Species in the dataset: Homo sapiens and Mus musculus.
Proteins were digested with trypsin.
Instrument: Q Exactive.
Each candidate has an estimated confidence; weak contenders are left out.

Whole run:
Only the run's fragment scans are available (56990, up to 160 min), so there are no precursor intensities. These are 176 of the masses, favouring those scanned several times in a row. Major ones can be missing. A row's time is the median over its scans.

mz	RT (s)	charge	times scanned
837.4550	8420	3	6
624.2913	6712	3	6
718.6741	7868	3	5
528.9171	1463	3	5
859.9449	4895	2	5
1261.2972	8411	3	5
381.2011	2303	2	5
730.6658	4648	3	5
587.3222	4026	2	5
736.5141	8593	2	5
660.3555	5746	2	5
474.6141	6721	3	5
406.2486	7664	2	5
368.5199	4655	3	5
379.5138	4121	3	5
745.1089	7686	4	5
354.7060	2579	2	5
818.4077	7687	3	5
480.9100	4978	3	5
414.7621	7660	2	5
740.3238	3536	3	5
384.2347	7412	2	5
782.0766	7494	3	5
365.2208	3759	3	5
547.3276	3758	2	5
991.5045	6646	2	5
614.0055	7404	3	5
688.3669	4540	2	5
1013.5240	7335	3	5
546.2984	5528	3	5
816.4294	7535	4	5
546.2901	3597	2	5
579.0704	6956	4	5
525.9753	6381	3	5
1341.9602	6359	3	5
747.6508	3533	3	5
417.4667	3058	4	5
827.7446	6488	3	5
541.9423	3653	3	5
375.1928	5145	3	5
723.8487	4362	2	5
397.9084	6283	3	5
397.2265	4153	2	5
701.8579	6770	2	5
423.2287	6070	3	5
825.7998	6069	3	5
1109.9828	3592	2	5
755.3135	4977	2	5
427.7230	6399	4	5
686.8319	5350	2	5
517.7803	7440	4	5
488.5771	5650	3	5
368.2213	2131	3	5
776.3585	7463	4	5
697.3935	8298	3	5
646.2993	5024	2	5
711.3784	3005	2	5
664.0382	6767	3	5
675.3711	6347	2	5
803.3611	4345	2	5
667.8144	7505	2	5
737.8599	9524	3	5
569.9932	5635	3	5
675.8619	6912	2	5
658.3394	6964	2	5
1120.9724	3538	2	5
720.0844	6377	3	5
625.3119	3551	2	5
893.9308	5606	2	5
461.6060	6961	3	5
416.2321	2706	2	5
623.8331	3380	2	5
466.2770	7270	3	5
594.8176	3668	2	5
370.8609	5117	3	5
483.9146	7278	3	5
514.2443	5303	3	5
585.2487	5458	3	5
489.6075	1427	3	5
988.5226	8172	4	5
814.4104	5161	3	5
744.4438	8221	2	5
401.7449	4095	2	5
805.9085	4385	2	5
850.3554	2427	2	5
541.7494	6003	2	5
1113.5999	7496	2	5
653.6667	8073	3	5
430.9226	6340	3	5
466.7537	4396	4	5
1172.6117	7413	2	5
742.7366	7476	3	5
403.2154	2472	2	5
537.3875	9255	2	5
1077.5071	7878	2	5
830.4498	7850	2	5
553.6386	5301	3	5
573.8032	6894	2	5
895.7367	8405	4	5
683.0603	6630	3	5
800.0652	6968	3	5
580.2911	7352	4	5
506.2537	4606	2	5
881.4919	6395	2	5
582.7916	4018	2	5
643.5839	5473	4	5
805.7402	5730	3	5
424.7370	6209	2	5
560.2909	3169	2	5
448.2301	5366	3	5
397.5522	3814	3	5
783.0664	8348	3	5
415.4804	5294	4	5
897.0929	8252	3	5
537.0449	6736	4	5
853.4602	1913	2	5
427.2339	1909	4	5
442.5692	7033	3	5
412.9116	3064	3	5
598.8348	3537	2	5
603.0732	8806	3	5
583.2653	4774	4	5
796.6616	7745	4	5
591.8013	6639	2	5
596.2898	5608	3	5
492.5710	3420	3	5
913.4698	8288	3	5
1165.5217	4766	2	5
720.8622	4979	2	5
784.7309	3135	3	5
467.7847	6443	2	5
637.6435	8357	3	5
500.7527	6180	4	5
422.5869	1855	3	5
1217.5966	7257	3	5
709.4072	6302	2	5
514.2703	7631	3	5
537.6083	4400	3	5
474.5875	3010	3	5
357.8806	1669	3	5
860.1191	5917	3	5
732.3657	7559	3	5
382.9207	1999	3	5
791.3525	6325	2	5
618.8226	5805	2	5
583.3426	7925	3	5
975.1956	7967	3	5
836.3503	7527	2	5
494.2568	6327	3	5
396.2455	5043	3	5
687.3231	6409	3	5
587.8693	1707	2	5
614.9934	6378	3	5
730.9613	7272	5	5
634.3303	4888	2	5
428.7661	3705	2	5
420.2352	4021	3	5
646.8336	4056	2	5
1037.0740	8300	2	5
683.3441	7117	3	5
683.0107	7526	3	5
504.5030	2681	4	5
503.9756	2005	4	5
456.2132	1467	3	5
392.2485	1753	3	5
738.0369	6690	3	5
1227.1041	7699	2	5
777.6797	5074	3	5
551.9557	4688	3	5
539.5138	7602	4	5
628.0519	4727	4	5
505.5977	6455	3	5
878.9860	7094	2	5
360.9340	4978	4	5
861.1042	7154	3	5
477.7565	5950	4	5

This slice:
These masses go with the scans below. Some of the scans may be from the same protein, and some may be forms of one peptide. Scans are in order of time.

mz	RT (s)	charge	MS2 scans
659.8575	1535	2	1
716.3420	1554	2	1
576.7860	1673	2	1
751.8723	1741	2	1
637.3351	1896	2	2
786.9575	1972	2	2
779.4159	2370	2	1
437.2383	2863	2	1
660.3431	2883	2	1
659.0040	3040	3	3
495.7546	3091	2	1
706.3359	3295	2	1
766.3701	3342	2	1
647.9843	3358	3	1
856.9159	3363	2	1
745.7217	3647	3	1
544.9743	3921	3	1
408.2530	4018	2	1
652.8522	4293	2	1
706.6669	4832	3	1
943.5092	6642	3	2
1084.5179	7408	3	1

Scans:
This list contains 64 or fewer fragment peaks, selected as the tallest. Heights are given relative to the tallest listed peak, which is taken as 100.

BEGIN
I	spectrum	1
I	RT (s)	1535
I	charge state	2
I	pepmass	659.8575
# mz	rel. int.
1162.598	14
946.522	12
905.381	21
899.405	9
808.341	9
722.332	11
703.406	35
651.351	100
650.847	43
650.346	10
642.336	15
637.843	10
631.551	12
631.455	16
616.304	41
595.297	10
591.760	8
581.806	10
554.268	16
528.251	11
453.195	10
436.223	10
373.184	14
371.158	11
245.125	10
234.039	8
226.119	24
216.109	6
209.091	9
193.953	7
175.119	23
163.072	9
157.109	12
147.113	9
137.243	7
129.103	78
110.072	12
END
Peptide candidates:
- RSEKDTAAVVSR (confidence 90%)
Protein: Rab11 family-interacting protein 1 (RAB11FIP1, Q6WKZ4)
Peak annotations: 157.109 -> y1-H2O, 175.119 -> y1, 245.125 -> y2-NH3, 373.184 -> b3, 581.806 -> y11++, 616.304 -> b5, 650.847 -> parent-H2O++, 651.351 -> parent-NH3++, 703.406 -> y7, 946.522 -> y9, 1162.598 -> y11

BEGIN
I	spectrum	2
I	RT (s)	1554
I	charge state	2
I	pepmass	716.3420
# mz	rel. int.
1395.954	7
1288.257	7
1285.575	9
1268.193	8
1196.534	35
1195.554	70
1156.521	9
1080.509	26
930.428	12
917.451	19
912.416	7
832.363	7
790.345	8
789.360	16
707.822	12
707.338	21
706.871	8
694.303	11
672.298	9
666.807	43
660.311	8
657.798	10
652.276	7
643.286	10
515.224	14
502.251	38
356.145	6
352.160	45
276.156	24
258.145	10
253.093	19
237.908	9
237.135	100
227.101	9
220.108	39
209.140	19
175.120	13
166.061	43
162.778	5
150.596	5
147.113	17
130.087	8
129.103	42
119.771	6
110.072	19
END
Peptide candidates:
- VHDYKEGTPEEK (confidence 99%)
Protein: Rab-like protein 3 (RABL3, Q5HYI8)
Peak annotations: 110.072 -> H immonium, 129.103 -> y1-H2O, 130.087 -> y1-NH3, 147.113 -> y1, 209.140 -> a2, 227.101 -> PE internal, 237.135 -> b2, 253.093 -> HD internal, 258.145 -> y2-H2O, 276.156 -> y2, 352.160 -> b3, 356.145 -> PEE internal, 502.251 -> y4, 515.224 -> b4, 643.286 -> b11++, 657.798 -> y11-H2O++, 660.311 -> y6, 666.807 -> y11++, 707.338 -> parent-H2O++, 707.822 -> parent-NH3++, 789.360 -> y7, 912.416 -> b8-H2O, 917.451 -> y8, 930.428 -> b8, 1080.509 -> y9, 1156.521 -> b10, 1195.554 -> y10, 1285.575 -> b11

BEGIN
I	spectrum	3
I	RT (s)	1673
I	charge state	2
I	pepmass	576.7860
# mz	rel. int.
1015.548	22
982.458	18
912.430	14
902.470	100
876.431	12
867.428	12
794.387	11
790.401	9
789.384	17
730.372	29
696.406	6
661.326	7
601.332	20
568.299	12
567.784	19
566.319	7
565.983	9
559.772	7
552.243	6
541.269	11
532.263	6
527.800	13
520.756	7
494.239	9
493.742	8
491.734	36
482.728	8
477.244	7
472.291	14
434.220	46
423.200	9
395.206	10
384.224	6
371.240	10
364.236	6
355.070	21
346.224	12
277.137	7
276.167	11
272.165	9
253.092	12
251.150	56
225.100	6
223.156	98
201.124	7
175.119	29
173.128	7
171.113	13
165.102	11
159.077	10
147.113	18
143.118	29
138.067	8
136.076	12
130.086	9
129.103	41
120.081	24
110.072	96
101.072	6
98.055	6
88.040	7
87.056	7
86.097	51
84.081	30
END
Peptide candidates:
- AVDHEETPVR (confidence 99%)
Protein: Discoidin, CUB and LCCL domain-containing protein 2 (DCBLD2, Q96PD2)
Peak annotations: 88.040 -> D immonium, 110.072 -> H immonium, 143.118 -> a2, 171.113 -> b2, 175.119 -> y1, 371.240 -> y3, 395.206 -> a4, 423.200 -> b4, 434.220 -> y7++, 472.291 -> y4, 482.728 -> y8-H2O++, 491.734 -> y8++, 532.263 -> y9-H2O++, 541.269 -> y9++, 552.243 -> b5, 567.784 -> parent-H2O++, 601.332 -> y5, 730.372 -> y6, 867.428 -> y7, 982.458 -> y8
Likely interfering peptide: HILQQQETR, 2+, precursor 576.81. Ions: 251.150 -> b2, 276.167 -> y2, 364.236 -> b3, 661.326 -> y5, 789.384 -> y6, 902.470 -> y7, 1015.548 -> y8

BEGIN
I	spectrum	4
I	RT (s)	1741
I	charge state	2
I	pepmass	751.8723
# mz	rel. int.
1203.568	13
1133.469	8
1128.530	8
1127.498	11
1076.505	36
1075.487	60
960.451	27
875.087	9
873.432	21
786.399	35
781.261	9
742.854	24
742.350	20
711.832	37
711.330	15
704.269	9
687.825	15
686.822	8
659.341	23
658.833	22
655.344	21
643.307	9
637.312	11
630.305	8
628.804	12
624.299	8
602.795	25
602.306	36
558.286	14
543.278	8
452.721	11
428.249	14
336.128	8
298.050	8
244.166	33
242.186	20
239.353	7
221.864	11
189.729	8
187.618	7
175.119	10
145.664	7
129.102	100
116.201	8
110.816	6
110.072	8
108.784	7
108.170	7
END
Peptide candidates:
- GEIKDSSPSSSPSPK (confidence 99%)
Protein: Rab11 family-interacting protein 1 (RAB11FIP1, Q6WKZ4)
Peak annotations: 129.102 -> y1-H2O, 244.166 -> y2, 428.249 -> b4, 543.278 -> b5, 602.306 -> y6, 630.305 -> b6, 658.833 -> y13++, 742.854 -> parent-H2O++, 786.399 -> y8, 873.432 -> y9, 960.451 -> y10, 1075.487 -> b11, 1203.568 -> y12

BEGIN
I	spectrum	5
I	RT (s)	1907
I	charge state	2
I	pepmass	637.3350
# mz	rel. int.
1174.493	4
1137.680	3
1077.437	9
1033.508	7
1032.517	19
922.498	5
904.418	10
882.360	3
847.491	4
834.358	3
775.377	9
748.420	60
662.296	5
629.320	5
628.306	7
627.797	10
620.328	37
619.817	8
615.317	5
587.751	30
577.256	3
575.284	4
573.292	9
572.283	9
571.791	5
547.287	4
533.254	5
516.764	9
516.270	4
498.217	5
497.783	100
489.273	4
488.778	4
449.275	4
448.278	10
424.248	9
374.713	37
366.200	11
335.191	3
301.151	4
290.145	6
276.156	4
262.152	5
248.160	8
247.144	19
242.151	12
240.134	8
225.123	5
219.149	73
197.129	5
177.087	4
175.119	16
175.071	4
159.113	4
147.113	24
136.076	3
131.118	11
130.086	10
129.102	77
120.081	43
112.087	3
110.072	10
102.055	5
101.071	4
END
Peptide candidates:
- LQKEIEEQEK (confidence 90%)
Protein: Centriolar coiled-coil protein of 110 kDa (CCP110, O43303)
Peak annotations: 101.071 -> Q immonium, 102.055 -> E immonium, 129.102 -> y1-H2O, 130.086 -> y1-NH3, 147.113 -> y1, 225.123 -> b2-NH3, 242.151 -> b2, 276.156 -> y2, 516.764 -> y8++, 533.254 -> y4, 571.791 -> y9-H2O++, 572.283 -> y9-NH3++, 662.296 -> y5, 775.377 -> y6, 904.418 -> y7, 1032.517 -> y8

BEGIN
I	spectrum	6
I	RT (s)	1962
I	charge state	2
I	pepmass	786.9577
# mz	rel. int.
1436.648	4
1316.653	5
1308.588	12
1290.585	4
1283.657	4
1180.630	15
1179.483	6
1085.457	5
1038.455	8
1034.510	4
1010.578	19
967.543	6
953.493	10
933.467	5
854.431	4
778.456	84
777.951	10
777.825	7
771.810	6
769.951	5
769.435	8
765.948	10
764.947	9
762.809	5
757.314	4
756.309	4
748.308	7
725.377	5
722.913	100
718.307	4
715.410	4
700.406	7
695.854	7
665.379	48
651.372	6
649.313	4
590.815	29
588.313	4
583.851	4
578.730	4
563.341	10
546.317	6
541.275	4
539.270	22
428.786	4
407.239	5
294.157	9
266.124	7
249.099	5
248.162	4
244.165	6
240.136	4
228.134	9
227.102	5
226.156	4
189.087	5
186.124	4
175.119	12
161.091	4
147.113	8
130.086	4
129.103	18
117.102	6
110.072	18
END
Peptide candidates:
- GVHLRPVNQTARPK (confidence 90%)
Protein: Shootin-1 (SHTN1, A0MZ66)
Peak annotations: 110.072 -> H immonium, 129.103 -> a2, 130.086 -> y1-NH3, 147.113 -> y1, 226.156 -> y2-H2O, 244.165 -> y2, 294.157 -> b3, 407.239 -> b4, 546.317 -> b5-NH3, 563.341 -> b5, 583.851 -> y10++, 665.379 -> b12++, 700.406 -> y6, 777.951 -> parent-H2O++, 778.456 -> parent-NH3++, 1010.578 -> y9

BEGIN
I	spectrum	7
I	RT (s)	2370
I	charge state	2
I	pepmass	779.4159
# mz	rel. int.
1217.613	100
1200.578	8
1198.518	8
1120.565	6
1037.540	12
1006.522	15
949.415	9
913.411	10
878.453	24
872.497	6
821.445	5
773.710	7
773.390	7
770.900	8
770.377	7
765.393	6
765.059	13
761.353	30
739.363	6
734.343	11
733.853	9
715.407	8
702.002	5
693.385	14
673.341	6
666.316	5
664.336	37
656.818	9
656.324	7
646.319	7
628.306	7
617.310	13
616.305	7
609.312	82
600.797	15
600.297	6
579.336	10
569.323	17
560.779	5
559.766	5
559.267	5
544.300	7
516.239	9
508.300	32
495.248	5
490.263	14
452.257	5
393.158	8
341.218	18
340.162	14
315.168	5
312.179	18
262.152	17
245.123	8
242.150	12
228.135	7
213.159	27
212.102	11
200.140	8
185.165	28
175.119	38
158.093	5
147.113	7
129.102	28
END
Peptide candidates:
- VLQPNQGQNAPVHR (confidence 99%)
Protein: Centriolar coiled-coil protein of 110 kDa (CCP110, O43303)
Peak annotations: 158.093 -> y1-NH3, 175.119 -> y1, 185.165 -> a2, 212.102 -> PN internal, 213.159 -> b2, 242.150 -> LQ internal, 312.179 -> y2, 340.162 -> QPN internal, 341.218 -> b3, 495.248 -> y9-NH3++, 508.300 -> y4, 560.779 -> y10++, 579.336 -> y5, 600.797 -> y11-NH3++, 609.312 -> y11++, 673.341 -> y12++, 693.385 -> y6, 770.900 -> parent-NH3++, 821.445 -> y7, 878.453 -> y8, 1006.522 -> y9, 1120.565 -> y10, 1200.578 -> y11-NH3, 1217.613 -> y11

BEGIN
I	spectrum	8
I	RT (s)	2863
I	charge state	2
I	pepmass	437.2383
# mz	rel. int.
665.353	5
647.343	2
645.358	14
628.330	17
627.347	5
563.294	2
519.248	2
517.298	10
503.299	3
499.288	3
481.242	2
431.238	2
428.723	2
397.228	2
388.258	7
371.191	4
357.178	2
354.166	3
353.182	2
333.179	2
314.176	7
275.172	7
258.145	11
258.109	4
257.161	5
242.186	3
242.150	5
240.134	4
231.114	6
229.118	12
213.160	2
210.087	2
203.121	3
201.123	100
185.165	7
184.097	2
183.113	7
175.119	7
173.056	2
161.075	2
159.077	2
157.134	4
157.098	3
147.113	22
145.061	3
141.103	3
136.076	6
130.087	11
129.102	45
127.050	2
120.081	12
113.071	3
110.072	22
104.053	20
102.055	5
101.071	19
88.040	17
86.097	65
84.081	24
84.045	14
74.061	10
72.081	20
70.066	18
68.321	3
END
Peptide candidates:
- DLQELQK (confidence 99%)
Protein: Lipid droplet assembly factor 1 (LDAF1, Q96B96)
Peak annotations: 84.045 -> E-H2O immonium, 84.081 -> K-NH3 immonium, 86.097 -> L/I immonium, 88.040 -> a1, 101.071 -> Q immonium, 102.055 -> E immonium, 129.102 -> y1-H2O, 130.087 -> y1-NH3, 147.113 -> y1, 201.123 -> a2, 229.118 -> b2, 242.150 -> LQ internal, 257.161 -> y2-H2O, 258.109 -> QE internal, 258.145 -> y2-NH3, 275.172 -> y2, 314.176 -> y5-H2O++, 353.182 -> LQE-H2O internal, 357.178 -> b3, 371.191 -> LQE internal, 388.258 -> y3, 428.723 -> parent-NH3++, 499.288 -> y4-H2O, 517.298 -> y4, 627.347 -> y5-H2O, 628.330 -> y5-NH3, 645.358 -> y5

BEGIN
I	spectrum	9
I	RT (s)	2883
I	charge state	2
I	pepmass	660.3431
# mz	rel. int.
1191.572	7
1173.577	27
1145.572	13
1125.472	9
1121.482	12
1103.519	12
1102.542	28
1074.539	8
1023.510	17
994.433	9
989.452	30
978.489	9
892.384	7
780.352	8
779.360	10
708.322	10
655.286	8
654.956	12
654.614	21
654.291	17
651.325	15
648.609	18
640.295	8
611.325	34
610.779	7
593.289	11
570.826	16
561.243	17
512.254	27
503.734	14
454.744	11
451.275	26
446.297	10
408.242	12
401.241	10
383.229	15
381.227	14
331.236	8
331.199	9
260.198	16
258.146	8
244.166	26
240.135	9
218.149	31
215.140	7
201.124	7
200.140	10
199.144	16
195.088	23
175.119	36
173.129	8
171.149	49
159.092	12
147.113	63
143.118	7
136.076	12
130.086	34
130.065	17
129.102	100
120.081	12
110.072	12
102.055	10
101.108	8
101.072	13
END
Peptide candidates:
- SSEDIRTEALAK (confidence 90%)
Protein: Protein Shroom3 (SHROOM3, Q8TF72)
Peak annotations: 101.108 -> K immonium, 102.055 -> E immonium, 129.102 -> y1-H2O, 130.086 -> y1-NH3, 147.113 -> y1, 200.140 -> y2-H2O, 201.124 -> y2-NH3, 218.149 -> y2, 331.236 -> y3, 451.275 -> y8++, 989.452 -> b9, 1074.539 -> a10, 1102.542 -> b10, 1145.572 -> a11, 1173.577 -> b11

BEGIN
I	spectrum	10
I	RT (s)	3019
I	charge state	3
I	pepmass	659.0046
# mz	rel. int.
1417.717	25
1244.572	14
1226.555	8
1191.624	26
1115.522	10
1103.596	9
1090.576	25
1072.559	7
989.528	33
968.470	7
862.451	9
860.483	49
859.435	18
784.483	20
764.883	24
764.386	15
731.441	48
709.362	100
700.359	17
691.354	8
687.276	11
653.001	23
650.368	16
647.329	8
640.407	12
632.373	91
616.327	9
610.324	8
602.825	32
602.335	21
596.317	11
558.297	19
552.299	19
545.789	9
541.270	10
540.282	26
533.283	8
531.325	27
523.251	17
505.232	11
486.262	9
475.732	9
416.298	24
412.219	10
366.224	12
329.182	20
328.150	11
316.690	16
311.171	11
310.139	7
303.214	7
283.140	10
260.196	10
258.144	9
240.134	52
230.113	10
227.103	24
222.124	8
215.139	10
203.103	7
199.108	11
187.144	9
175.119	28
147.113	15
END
Peptide candidates:
- EKATQPETTEEVTDLKR (confidence 99%)
Protein: Shootin-1 (SHTN1, A0MZ66)
Peak annotations: 175.119 -> y1, 199.108 -> PE-CO internal, 203.103 -> TT internal, 227.103 -> PE internal, 230.113 -> TQ internal, 240.134 -> b2-H2O, 258.144 -> b2, 303.214 -> y2, 310.139 -> PET-H2O internal, 311.171 -> b3-H2O, 316.690 -> y5++, 328.150 -> PET internal, 329.182 -> b3, 366.224 -> y6++, 412.219 -> b4-H2O, 416.298 -> y3, 486.262 -> y8-H2O++, 531.325 -> y4, 540.282 -> b5-H2O, 545.789 -> y9++, 596.317 -> y10++, 632.373 -> y5, 653.001 -> parent-H2O+++, 700.359 -> y12-H2O++, 709.362 -> y12++, 731.441 -> y6, 764.386 -> y13-H2O++, 764.883 -> y13-NH3++, 859.435 -> y15++, 860.483 -> y7, 968.470 -> b9-H2O, 989.528 -> y8, 1072.559 -> y9-H2O, 1090.576 -> y9, 1115.522 -> b10, 1191.624 -> y10, 1226.555 -> b11-H2O, 1244.572 -> b11, 1417.717 -> y12

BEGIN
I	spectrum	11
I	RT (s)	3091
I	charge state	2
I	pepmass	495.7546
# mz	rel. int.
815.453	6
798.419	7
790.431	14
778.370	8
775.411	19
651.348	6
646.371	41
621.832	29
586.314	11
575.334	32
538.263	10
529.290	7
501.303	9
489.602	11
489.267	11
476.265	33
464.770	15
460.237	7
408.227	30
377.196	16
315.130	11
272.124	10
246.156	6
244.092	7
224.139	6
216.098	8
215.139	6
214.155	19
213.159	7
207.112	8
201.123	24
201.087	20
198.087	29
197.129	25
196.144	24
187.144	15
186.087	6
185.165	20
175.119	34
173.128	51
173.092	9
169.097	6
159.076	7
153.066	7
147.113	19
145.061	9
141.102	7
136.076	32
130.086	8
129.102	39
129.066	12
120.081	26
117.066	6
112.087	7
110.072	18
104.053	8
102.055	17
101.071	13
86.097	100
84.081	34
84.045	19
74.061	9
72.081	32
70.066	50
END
Peptide candidates:
- GSAEAVVMAR (confidence 99%)
Protein: NEDD4-binding protein 1 (N4BP1, O75113)
Peak annotations: 72.081 -> V immonium, 84.045 -> E-H2O immonium, 102.055 -> E immonium, 104.053 -> M immonium, 112.087 -> R-NH3 immonium, 117.066 -> a2, 145.061 -> b2, 175.119 -> y1, 198.087 -> b3-H2O, 216.098 -> b3, 246.156 -> y2, 272.124 -> AEA internal, 377.196 -> y3, 476.265 -> y4, 575.334 -> y5, 646.371 -> y6, 775.411 -> y7

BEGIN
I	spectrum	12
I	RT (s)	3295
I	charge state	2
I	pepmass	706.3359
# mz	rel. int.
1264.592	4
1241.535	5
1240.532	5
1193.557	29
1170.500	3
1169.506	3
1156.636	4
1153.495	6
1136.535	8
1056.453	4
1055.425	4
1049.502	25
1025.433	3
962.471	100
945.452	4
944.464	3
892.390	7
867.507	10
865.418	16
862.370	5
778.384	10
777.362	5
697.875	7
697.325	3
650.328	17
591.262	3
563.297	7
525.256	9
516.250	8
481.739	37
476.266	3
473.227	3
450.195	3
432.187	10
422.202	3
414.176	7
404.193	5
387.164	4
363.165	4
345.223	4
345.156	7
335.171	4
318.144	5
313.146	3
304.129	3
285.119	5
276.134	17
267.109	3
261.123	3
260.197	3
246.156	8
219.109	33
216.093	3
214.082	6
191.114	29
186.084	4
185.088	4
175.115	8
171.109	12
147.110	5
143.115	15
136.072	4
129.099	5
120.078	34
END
Peptide candidates:
- FAGSSPSQSSMVAR (confidence 99%)
Protein: Interleukin-1 receptor-associated kinase 1 (IRAK1, P51617)
Peak annotations: 246.156 -> y2, 276.134 -> b3, 335.171 -> a4, 345.156 -> b4-H2O, 345.223 -> y3, 363.165 -> b4, 422.202 -> a5, 432.187 -> b5-H2O, 450.195 -> b5, 473.227 -> y9-NH3++, 476.266 -> y4, 481.739 -> y9++, 516.250 -> y10-H2O++, 525.256 -> y10++, 563.297 -> y5, 650.328 -> y6, 697.325 -> parent-H2O++, 778.384 -> y7, 865.418 -> y8, 944.464 -> y9-H2O, 945.452 -> y9-NH3, 962.471 -> y9, 1049.502 -> y10, 1136.535 -> y11, 1193.557 -> y12, 1264.592 -> y13

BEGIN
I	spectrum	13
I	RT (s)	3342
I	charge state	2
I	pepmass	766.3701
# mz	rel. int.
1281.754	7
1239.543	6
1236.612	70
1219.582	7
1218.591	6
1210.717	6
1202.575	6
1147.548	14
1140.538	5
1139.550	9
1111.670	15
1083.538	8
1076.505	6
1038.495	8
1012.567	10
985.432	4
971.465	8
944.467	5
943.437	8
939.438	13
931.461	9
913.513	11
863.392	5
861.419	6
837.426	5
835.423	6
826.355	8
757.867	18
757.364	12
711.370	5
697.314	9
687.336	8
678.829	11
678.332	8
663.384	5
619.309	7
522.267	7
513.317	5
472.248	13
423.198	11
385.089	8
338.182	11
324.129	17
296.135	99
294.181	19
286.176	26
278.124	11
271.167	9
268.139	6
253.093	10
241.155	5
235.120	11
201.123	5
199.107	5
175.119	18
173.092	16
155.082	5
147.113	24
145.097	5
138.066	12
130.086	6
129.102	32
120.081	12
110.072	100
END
Peptide candidates:
- TGHPTVLESNSDFK (confidence 99%)
Protein: Centriolar coiled-coil protein of 110 kDa (CCP110, O43303)
Peak annotations: 110.072 -> H immonium, 120.081 -> F immonium, 129.102 -> y1-H2O, 130.086 -> y1-NH3, 147.113 -> y1, 199.107 -> PT internal, 201.123 -> TV internal, 235.120 -> HP internal, 268.139 -> a3, 278.124 -> b3-H2O, 294.181 -> y2, 296.135 -> b3, 678.332 -> y12-H2O++, 678.829 -> y12-NH3++, 687.336 -> y12++, 697.314 -> y6, 757.364 -> parent-H2O++, 757.867 -> parent-NH3++, 826.355 -> y7, 835.423 -> b8, 939.438 -> y8, 1038.495 -> y9, 1139.550 -> y10, 1218.591 -> y11-H2O, 1219.582 -> y11-NH3, 1236.612 -> y11

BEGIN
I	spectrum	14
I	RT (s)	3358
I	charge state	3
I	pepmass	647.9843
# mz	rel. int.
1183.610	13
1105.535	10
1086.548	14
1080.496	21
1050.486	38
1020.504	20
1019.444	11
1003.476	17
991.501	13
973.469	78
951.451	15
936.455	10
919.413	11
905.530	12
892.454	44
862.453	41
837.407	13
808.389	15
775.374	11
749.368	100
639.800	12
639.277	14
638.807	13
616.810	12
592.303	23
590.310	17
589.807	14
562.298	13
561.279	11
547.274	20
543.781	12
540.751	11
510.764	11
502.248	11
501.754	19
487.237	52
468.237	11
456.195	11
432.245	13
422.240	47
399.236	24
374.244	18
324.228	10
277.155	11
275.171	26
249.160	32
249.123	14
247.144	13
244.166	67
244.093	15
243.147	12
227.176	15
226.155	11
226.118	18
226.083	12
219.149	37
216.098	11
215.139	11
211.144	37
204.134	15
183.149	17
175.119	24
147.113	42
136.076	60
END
Peptide candidates:
- NKGVYSSTNELTTDSTPK (confidence 99%)
Protein: NEDD4-binding protein 1 (N4BP1, O75113)
Peak annotations: 136.076 -> Y immonium, 147.113 -> y1, 215.139 -> LT internal, 216.098 -> TN internal, 226.083 -> NE-H2O internal, 226.118 -> b2-NH3, 226.155 -> y2-H2O, 243.147 -> b2, 244.093 -> NE internal, 244.166 -> y2, 399.236 -> b4, 432.245 -> y4, 540.751 -> b10++, 547.274 -> y5, 562.298 -> b5, 638.807 -> b12-H2O++, 749.368 -> y7, 837.407 -> b8, 862.453 -> y8, 951.451 -> b9, 991.501 -> y9, 1080.496 -> b10, 1105.535 -> y10

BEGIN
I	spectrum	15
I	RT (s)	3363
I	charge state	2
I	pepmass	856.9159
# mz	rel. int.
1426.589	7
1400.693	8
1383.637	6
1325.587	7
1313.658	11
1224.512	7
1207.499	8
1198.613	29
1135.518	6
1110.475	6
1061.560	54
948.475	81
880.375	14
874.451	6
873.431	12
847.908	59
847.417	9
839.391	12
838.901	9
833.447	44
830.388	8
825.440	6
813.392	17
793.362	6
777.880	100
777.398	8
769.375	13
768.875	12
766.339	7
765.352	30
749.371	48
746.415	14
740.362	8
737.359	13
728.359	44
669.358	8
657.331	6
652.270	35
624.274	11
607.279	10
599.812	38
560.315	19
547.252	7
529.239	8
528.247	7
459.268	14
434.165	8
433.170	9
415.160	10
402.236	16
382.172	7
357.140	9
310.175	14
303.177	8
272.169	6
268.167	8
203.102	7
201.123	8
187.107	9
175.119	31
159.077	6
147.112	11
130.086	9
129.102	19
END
Peptide candidates:
- SAGPSDHIDSSVTGVQR (confidence 99%)
Protein: NEDD4-binding protein 1 (N4BP1, O75113)
Peak annotations: 159.077 -> b2, 175.119 -> y1, 187.107 -> SV internal, 201.123 -> VT internal, 303.177 -> y2, 357.140 -> GPSD internal, 382.172 -> b5-H2O, 459.268 -> y4, 560.315 -> y5, 599.812 -> y11++, 624.274 -> a7, 652.270 -> b7, 657.331 -> y12++, 737.359 -> a8, 740.362 -> y14-H2O++, 746.415 -> y7, 749.371 -> y14++, 765.352 -> b8, 768.875 -> y15-H2O++, 769.375 -> y15-NH3++, 777.880 -> y15++, 813.392 -> y16++, 833.447 -> y8, 847.908 -> parent-H2O++, 880.375 -> b9, 948.475 -> y9, 1061.560 -> y10, 1198.613 -> y11, 1313.658 -> y12, 1383.637 -> y13-NH3, 1400.693 -> y13

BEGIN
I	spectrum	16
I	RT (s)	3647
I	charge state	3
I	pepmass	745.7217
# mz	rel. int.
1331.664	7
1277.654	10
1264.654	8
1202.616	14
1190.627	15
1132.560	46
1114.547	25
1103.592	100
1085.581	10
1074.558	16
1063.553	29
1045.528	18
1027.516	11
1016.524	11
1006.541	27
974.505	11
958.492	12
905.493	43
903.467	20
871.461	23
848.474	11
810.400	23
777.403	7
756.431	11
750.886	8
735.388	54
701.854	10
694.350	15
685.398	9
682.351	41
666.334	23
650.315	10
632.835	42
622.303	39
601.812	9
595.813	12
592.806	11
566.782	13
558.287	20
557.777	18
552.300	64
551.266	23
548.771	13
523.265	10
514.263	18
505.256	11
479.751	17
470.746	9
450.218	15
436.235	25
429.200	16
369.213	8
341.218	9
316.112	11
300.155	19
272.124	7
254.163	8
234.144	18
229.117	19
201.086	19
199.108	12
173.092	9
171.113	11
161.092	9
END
Peptide candidates:
- RKVTAEADSSSPTGILATSESK (confidence 99%)
Protein: Shootin-1 (SHTN1, A0MZ66)
Peak annotations: 171.113 -> GI internal, 173.092 -> y3-H2O++, 199.108 -> PT internal, 201.086 -> AE internal, 234.144 -> y2, 272.124 -> AEA internal, 316.112 -> EAD internal, 369.213 -> PTGI internal, 436.235 -> b8++, 450.218 -> y4, 470.746 -> b9-H2O++, 479.751 -> b9++, 514.263 -> b10-H2O++, 523.265 -> b10++, 551.266 -> y5, 552.300 -> y11++, 557.777 -> b11-H2O++, 566.782 -> b11++, 595.813 -> y12++, 622.303 -> y6, 685.398 -> b6, 694.350 -> b14++, 735.388 -> y7, 750.886 -> b15++, 756.431 -> b7, 848.474 -> y8, 871.461 -> b8, 905.493 -> y9, 958.492 -> b9, 1006.541 -> y10, 1027.516 -> b10-H2O, 1045.528 -> b10, 1085.581 -> y11-H2O, 1103.592 -> y11, 1114.547 -> b11-H2O, 1132.560 -> b11, 1190.627 -> y12, 1277.654 -> y13
Likely interfering peptide: LDAEPRPPPTQEAA, 2+, precursor 746.37. Ions: 161.092 -> y2, 229.117 -> b2, 300.155 -> b3, 429.200 -> b4, 682.351 -> b6, 810.400 -> y8, 1063.553 -> y10, 1074.558 -> b10, 1202.616 -> b11, 1331.664 -> b12

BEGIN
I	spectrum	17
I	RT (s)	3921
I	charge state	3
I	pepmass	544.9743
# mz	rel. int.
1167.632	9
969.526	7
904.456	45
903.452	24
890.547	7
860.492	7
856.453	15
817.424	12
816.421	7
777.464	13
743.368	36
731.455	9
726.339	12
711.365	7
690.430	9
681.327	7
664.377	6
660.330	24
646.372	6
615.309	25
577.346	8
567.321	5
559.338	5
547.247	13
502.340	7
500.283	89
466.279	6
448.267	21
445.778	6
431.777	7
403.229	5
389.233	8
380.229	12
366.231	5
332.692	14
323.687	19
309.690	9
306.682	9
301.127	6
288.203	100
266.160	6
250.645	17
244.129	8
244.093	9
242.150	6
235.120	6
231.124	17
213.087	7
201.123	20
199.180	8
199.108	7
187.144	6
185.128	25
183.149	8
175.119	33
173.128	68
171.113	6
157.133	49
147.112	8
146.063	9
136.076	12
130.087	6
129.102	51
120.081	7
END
Peptide candidates:
- TVKHPTLLQDPDLR (confidence 99%)
Protein: Sorting nexin-2 (SNX2, O60749)
Peak annotations: 171.113 -> PT-CO internal, 173.128 -> a2, 175.119 -> y1, 199.108 -> PT internal, 201.123 -> b2, 213.087 -> DP internal, 235.120 -> HP internal, 242.150 -> LQ internal, 244.093 -> QD internal, 250.645 -> y4++, 266.160 -> KH internal, 288.203 -> y2, 323.687 -> b6-H2O++, 332.692 -> b6++, 380.229 -> b7-H2O++, 389.233 -> b7++, 403.229 -> y3, 445.778 -> b8++, 448.267 -> b4-H2O, 466.279 -> b4, 500.283 -> y4, 567.321 -> b10++, 615.309 -> y5, 646.372 -> b6-H2O, 664.377 -> b6, 726.339 -> y6-NH3, 743.368 -> y6, 777.464 -> b7, 856.453 -> y7, 890.547 -> b8, 1167.632 -> y10

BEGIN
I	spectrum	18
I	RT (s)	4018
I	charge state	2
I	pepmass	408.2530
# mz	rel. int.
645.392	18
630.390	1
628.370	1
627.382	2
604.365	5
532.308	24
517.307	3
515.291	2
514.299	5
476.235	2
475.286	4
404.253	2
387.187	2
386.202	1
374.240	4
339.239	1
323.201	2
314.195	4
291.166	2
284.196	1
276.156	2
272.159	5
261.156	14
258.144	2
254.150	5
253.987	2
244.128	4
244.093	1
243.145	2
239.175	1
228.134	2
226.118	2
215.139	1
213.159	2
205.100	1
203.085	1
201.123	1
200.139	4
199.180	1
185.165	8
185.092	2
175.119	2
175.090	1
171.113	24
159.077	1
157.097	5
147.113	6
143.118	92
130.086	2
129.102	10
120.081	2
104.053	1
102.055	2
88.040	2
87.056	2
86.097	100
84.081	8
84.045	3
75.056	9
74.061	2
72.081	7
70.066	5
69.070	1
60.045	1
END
Peptide candidates:
- GILGTLNK (confidence 99%)
Protein: Shootin-1 (SHTN1, A0MZ66)
Peak annotations: 74.061 -> T immonium, 84.081 -> K-NH3 immonium, 86.097 -> L/I immonium, 87.056 -> N immonium, 129.102 -> y1-H2O, 130.086 -> y1-NH3, 143.118 -> a2, 147.113 -> y1, 159.077 -> GT internal, 171.113 -> b2, 200.139 -> LN-CO internal, 215.139 -> TL internal, 228.134 -> LN internal, 243.145 -> y2-H2O, 244.128 -> y2-NH3, 254.150 -> LGT-H2O internal, 258.144 -> y5-NH3++, 261.156 -> y2, 272.159 -> LGT internal, 284.196 -> b3, 314.195 -> y6-H2O++, 323.201 -> y6++, 374.240 -> y3, 386.202 -> GTLN internal, 475.286 -> y4, 514.299 -> y5-H2O, 532.308 -> y5, 627.382 -> y6-H2O, 628.370 -> y6-NH3, 645.392 -> y6

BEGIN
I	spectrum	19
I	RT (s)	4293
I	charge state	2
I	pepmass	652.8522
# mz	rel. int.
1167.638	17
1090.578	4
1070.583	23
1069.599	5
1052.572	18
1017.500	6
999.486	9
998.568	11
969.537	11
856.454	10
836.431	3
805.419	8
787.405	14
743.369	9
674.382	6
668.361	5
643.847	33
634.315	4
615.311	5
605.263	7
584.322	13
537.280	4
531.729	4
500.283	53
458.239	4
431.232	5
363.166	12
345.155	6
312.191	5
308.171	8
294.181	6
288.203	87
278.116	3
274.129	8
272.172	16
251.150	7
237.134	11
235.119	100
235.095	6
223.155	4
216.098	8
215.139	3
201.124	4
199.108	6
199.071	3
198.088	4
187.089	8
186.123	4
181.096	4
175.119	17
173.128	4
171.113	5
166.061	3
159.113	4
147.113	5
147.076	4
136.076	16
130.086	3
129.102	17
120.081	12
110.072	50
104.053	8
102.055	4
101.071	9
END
Compared with scan 17, this peptide measures about 328.21 Da lighter. Recurring here: that scan's y1, y2, y4, y5, y6, y7 and y10.
Peptide candidates:
- HPTLLQDPDLR (confidence 99%)
Protein: Sorting nexin-2 (SNX2, O60749)
Peak annotations: 101.071 -> Q immonium, 110.072 -> H immonium, 171.113 -> PT-CO internal, 175.119 -> y1, 181.096 -> PT-H2O internal, 199.108 -> PT internal, 215.139 -> TL internal, 235.119 -> b2, 288.203 -> y2, 294.181 -> PTL-H2O internal, 308.171 -> a3, 312.191 -> PTL internal, 500.283 -> y4, 584.322 -> y10++, 615.311 -> y5, 643.847 -> parent-H2O++, 668.361 -> PTLLQD internal, 743.369 -> y6, 787.405 -> b7-H2O, 805.419 -> b7, 856.454 -> y7, 969.537 -> y8, 999.486 -> b9-H2O, 1017.500 -> b9, 1052.572 -> y9-H2O, 1070.583 -> y9, 1167.638 -> y10

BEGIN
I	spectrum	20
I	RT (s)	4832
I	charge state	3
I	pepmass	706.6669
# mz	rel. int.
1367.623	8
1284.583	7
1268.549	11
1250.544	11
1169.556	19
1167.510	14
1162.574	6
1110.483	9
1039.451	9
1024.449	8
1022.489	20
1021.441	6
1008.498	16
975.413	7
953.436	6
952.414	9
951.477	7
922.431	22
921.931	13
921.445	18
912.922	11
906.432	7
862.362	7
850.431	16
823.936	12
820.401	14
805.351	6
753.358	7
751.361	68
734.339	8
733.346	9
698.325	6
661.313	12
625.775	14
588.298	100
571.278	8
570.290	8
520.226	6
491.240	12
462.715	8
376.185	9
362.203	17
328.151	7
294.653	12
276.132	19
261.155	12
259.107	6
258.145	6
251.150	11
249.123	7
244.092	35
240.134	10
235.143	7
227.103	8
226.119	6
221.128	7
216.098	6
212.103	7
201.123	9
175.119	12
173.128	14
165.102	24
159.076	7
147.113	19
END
Peptide candidates:
- FQEDREFSAGTVYPETNK (confidence 99%)
Protein: NEDD4-binding protein 1 (N4BP1, O75113)
Peak annotations: 147.113 -> y1, 159.076 -> SA internal, 173.128 -> TV-CO internal, 201.123 -> TV internal, 216.098 -> TN internal, 227.103 -> PE internal, 240.134 -> GTV-H2O internal, 258.145 -> GTV internal, 259.107 -> b2-NH3, 261.155 -> y2, 276.132 -> b2, 294.653 -> y5++, 328.151 -> PET internal, 362.203 -> y3, 376.185 -> y6++, 491.240 -> y4, 520.226 -> b8++, 570.290 -> y5-H2O, 571.278 -> y5-NH3, 588.298 -> y5, 625.775 -> b11-H2O++, 733.346 -> y6-H2O, 734.339 -> y6-NH3, 751.361 -> y6, 805.351 -> b6, 850.431 -> y7, 912.922 -> y16-H2O++, 921.931 -> y16++, 922.431 -> y16++ 13C, 951.477 -> y8, 952.414 -> b7, 1008.498 -> y9, 1021.441 -> b8-H2O, 1039.451 -> b8, 1110.483 -> b9, 1167.510 -> b10, 1250.544 -> b11-H2O, 1268.549 -> b11, 1367.623 -> b12

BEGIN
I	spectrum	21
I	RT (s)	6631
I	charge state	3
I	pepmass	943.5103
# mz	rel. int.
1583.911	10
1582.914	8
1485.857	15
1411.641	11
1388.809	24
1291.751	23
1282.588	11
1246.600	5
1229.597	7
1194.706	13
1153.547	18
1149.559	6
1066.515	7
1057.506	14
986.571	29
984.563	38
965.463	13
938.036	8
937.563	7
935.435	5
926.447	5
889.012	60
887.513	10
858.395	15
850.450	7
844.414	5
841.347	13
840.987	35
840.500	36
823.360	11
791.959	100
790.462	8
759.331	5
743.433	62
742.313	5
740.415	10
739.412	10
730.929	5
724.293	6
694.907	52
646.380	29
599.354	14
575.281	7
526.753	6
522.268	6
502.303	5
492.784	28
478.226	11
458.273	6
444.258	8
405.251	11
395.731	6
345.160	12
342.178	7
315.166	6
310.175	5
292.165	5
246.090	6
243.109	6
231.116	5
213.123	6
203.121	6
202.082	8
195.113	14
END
Peptide candidates:
- VNQSENSVPPPPPPPPPLPPPPPNPIR (confidence 99%)
Protein: Shootin-1 (SHTN1, A0MZ66)
Peak annotations: 195.113 -> PP internal, 202.082 -> NS internal, 243.109 -> NQ internal, 292.165 -> PPP internal, 342.178 -> b3, 395.731 -> y7++, 405.251 -> PPPL internal, 444.258 -> y8++, 492.784 -> y9++, 502.303 -> PPPPL internal, 599.354 -> PPPPPL internal, 646.380 -> y12++, 694.907 -> y13++, 743.433 -> y14++, 759.331 -> b7, 790.462 -> y7, 791.959 -> y15++, 858.395 -> b8, 887.513 -> y8, 889.012 -> y17++, 984.563 -> y9, 1149.559 -> b11, 1194.706 -> y11, 1246.600 -> b12, 1291.751 -> y12, 1388.809 -> y13, 1485.857 -> y14, 1582.914 -> y15, 1583.911 -> y15 13C
Likely interfering peptide: VMNMEESNNGSLSAEFK, 2+, precursor 943.92. Ions: 231.116 -> b2, 345.160 -> b3, 1066.515 -> y10, 1153.547 -> y11, 1282.588 -> y12, 1411.641 -> y13

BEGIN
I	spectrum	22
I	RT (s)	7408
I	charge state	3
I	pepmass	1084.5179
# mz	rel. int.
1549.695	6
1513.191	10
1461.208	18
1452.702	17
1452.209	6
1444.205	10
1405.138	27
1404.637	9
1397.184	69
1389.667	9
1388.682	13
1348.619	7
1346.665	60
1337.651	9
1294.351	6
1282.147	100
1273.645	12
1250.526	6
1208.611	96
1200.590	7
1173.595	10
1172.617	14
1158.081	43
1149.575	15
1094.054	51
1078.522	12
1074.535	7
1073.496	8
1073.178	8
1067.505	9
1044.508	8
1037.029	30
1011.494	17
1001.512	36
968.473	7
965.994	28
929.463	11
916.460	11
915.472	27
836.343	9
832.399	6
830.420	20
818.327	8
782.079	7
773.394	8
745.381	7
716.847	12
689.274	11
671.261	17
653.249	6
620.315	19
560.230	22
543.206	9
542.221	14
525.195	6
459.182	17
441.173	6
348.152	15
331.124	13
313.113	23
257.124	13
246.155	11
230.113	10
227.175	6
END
Peptide candidates:
- DSQQTEFTQNAATGLNISRDETVLQEEAR (confidence 99%)
Protein: NEDD4-binding protein 1 (N4BP1, O75113)
Peak annotations: 230.113 -> QT internal, 246.155 -> y2, 257.124 -> QQ internal, 313.113 -> b3-H2O, 331.124 -> b3, 441.173 -> b4-H2O, 459.182 -> b4, 542.221 -> b5-H2O, 543.206 -> b5-NH3, 560.230 -> b5, 671.261 -> b6-H2O, 689.274 -> b6, 716.847 -> y12++, 745.381 -> y6, 773.394 -> y13++, 818.327 -> b7-H2O, 830.420 -> y14++, 836.343 -> b7, 915.472 -> y16++, 965.994 -> y17++, 1001.512 -> y18++, 1037.029 -> y19++, 1074.535 -> y9, 1078.522 -> parent-H2O+++, 1094.054 -> y20++, 1149.575 -> y21-NH3++, 1158.081 -> y21++, 1208.611 -> y22++, 1250.526 -> b11, 1282.147 -> y23++, 1337.651 -> y24-H2O++, 1346.665 -> y24++, 1388.682 -> y25-NH3++, 1397.184 -> y25++, 1452.209 -> y26-H2O++, 1452.702 -> y26-NH3++, 1461.208 -> y26++

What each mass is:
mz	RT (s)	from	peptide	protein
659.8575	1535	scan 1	RSEKDTAAVVSR	RAB11FIP1
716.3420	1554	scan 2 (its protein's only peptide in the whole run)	VHDYKEGTPEEK	RABL3 (rests on one peptide)
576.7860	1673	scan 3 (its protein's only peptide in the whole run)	AVDHEETPVR	DCBLD2 (rests on one peptide)
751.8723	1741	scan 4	GEIKDSSPSSSPSPK	RAB11FIP1
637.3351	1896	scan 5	LQKEIEEQEK	CCP110
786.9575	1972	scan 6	GVHLRPVNQTARPK	SHTN1
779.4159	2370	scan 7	VLQPNQGQNAPVHR	CCP110
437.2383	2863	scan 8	DLQELQK	LDAF1
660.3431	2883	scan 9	SSEDIRTEALAK	SHROOM3
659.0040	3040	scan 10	EKATQPETTEEVTDLKR	SHTN1
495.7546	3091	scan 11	GSAEAVVMAR	N4BP1
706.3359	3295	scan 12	FAGSSPSQSSMVAR	IRAK1
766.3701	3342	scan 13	TGHPTVLESNSDFK	CCP110
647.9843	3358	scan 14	NKGVYSSTNELTTDSTPK	N4BP1
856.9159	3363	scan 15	SAGPSDHIDSSVTGVQR	N4BP1
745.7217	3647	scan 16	RKVTAEADSSSPTGILATSESK	SHTN1
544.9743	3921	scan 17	TVKHPTLLQDPDLR	SNX2
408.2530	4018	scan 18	GILGTLNK	SHTN1
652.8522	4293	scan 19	HPTLLQDPDLR	SNX2
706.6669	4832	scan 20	FQEDREFSAGTVYPETNK	N4BP1
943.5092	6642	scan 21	VNQSENSVPPPPPPPPPLPPPPPNPIR	SHTN1
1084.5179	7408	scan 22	DSQQTEFTQNAATGLNISRDETVLQEEAR	N4BP1

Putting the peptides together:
- Scans 1 and 4: 2 peptides of Rab11 family-interacting protein 1 (RAB11FIP1, Q6WKZ4). These scans cover residues 333-347 and 486-497 of its 1283 residues.
- Scans 5, 7 and 13: 3 peptides of Centriolar coiled-coil protein of 110 kDa (CCP110, O43303). These scans cover residues 329-342, 681-690 and 948-961 of its 1012 residues.
- Scans 6, 10, 16, 18 and 21: 5 peptides of Shootin-1 (SHTN1, A0MZ66). These scans cover residues 345-371, 391-407, 420-433, 451-458 and 484-505 of its 631 residues.
- Scans 11, 14, 15, 20 and 22: 5 peptides of NEDD4-binding protein 1 (N4BP1, O75113). These scans cover residues 122-131, 209-237, 391-408, 411-428 and 579-595 of its 896 residues.
- Scans 17 and 19: 2 peptides of Sorting nexin-2 (SNX2, O60749). These scans cover residues 246-259 of its 519 residues.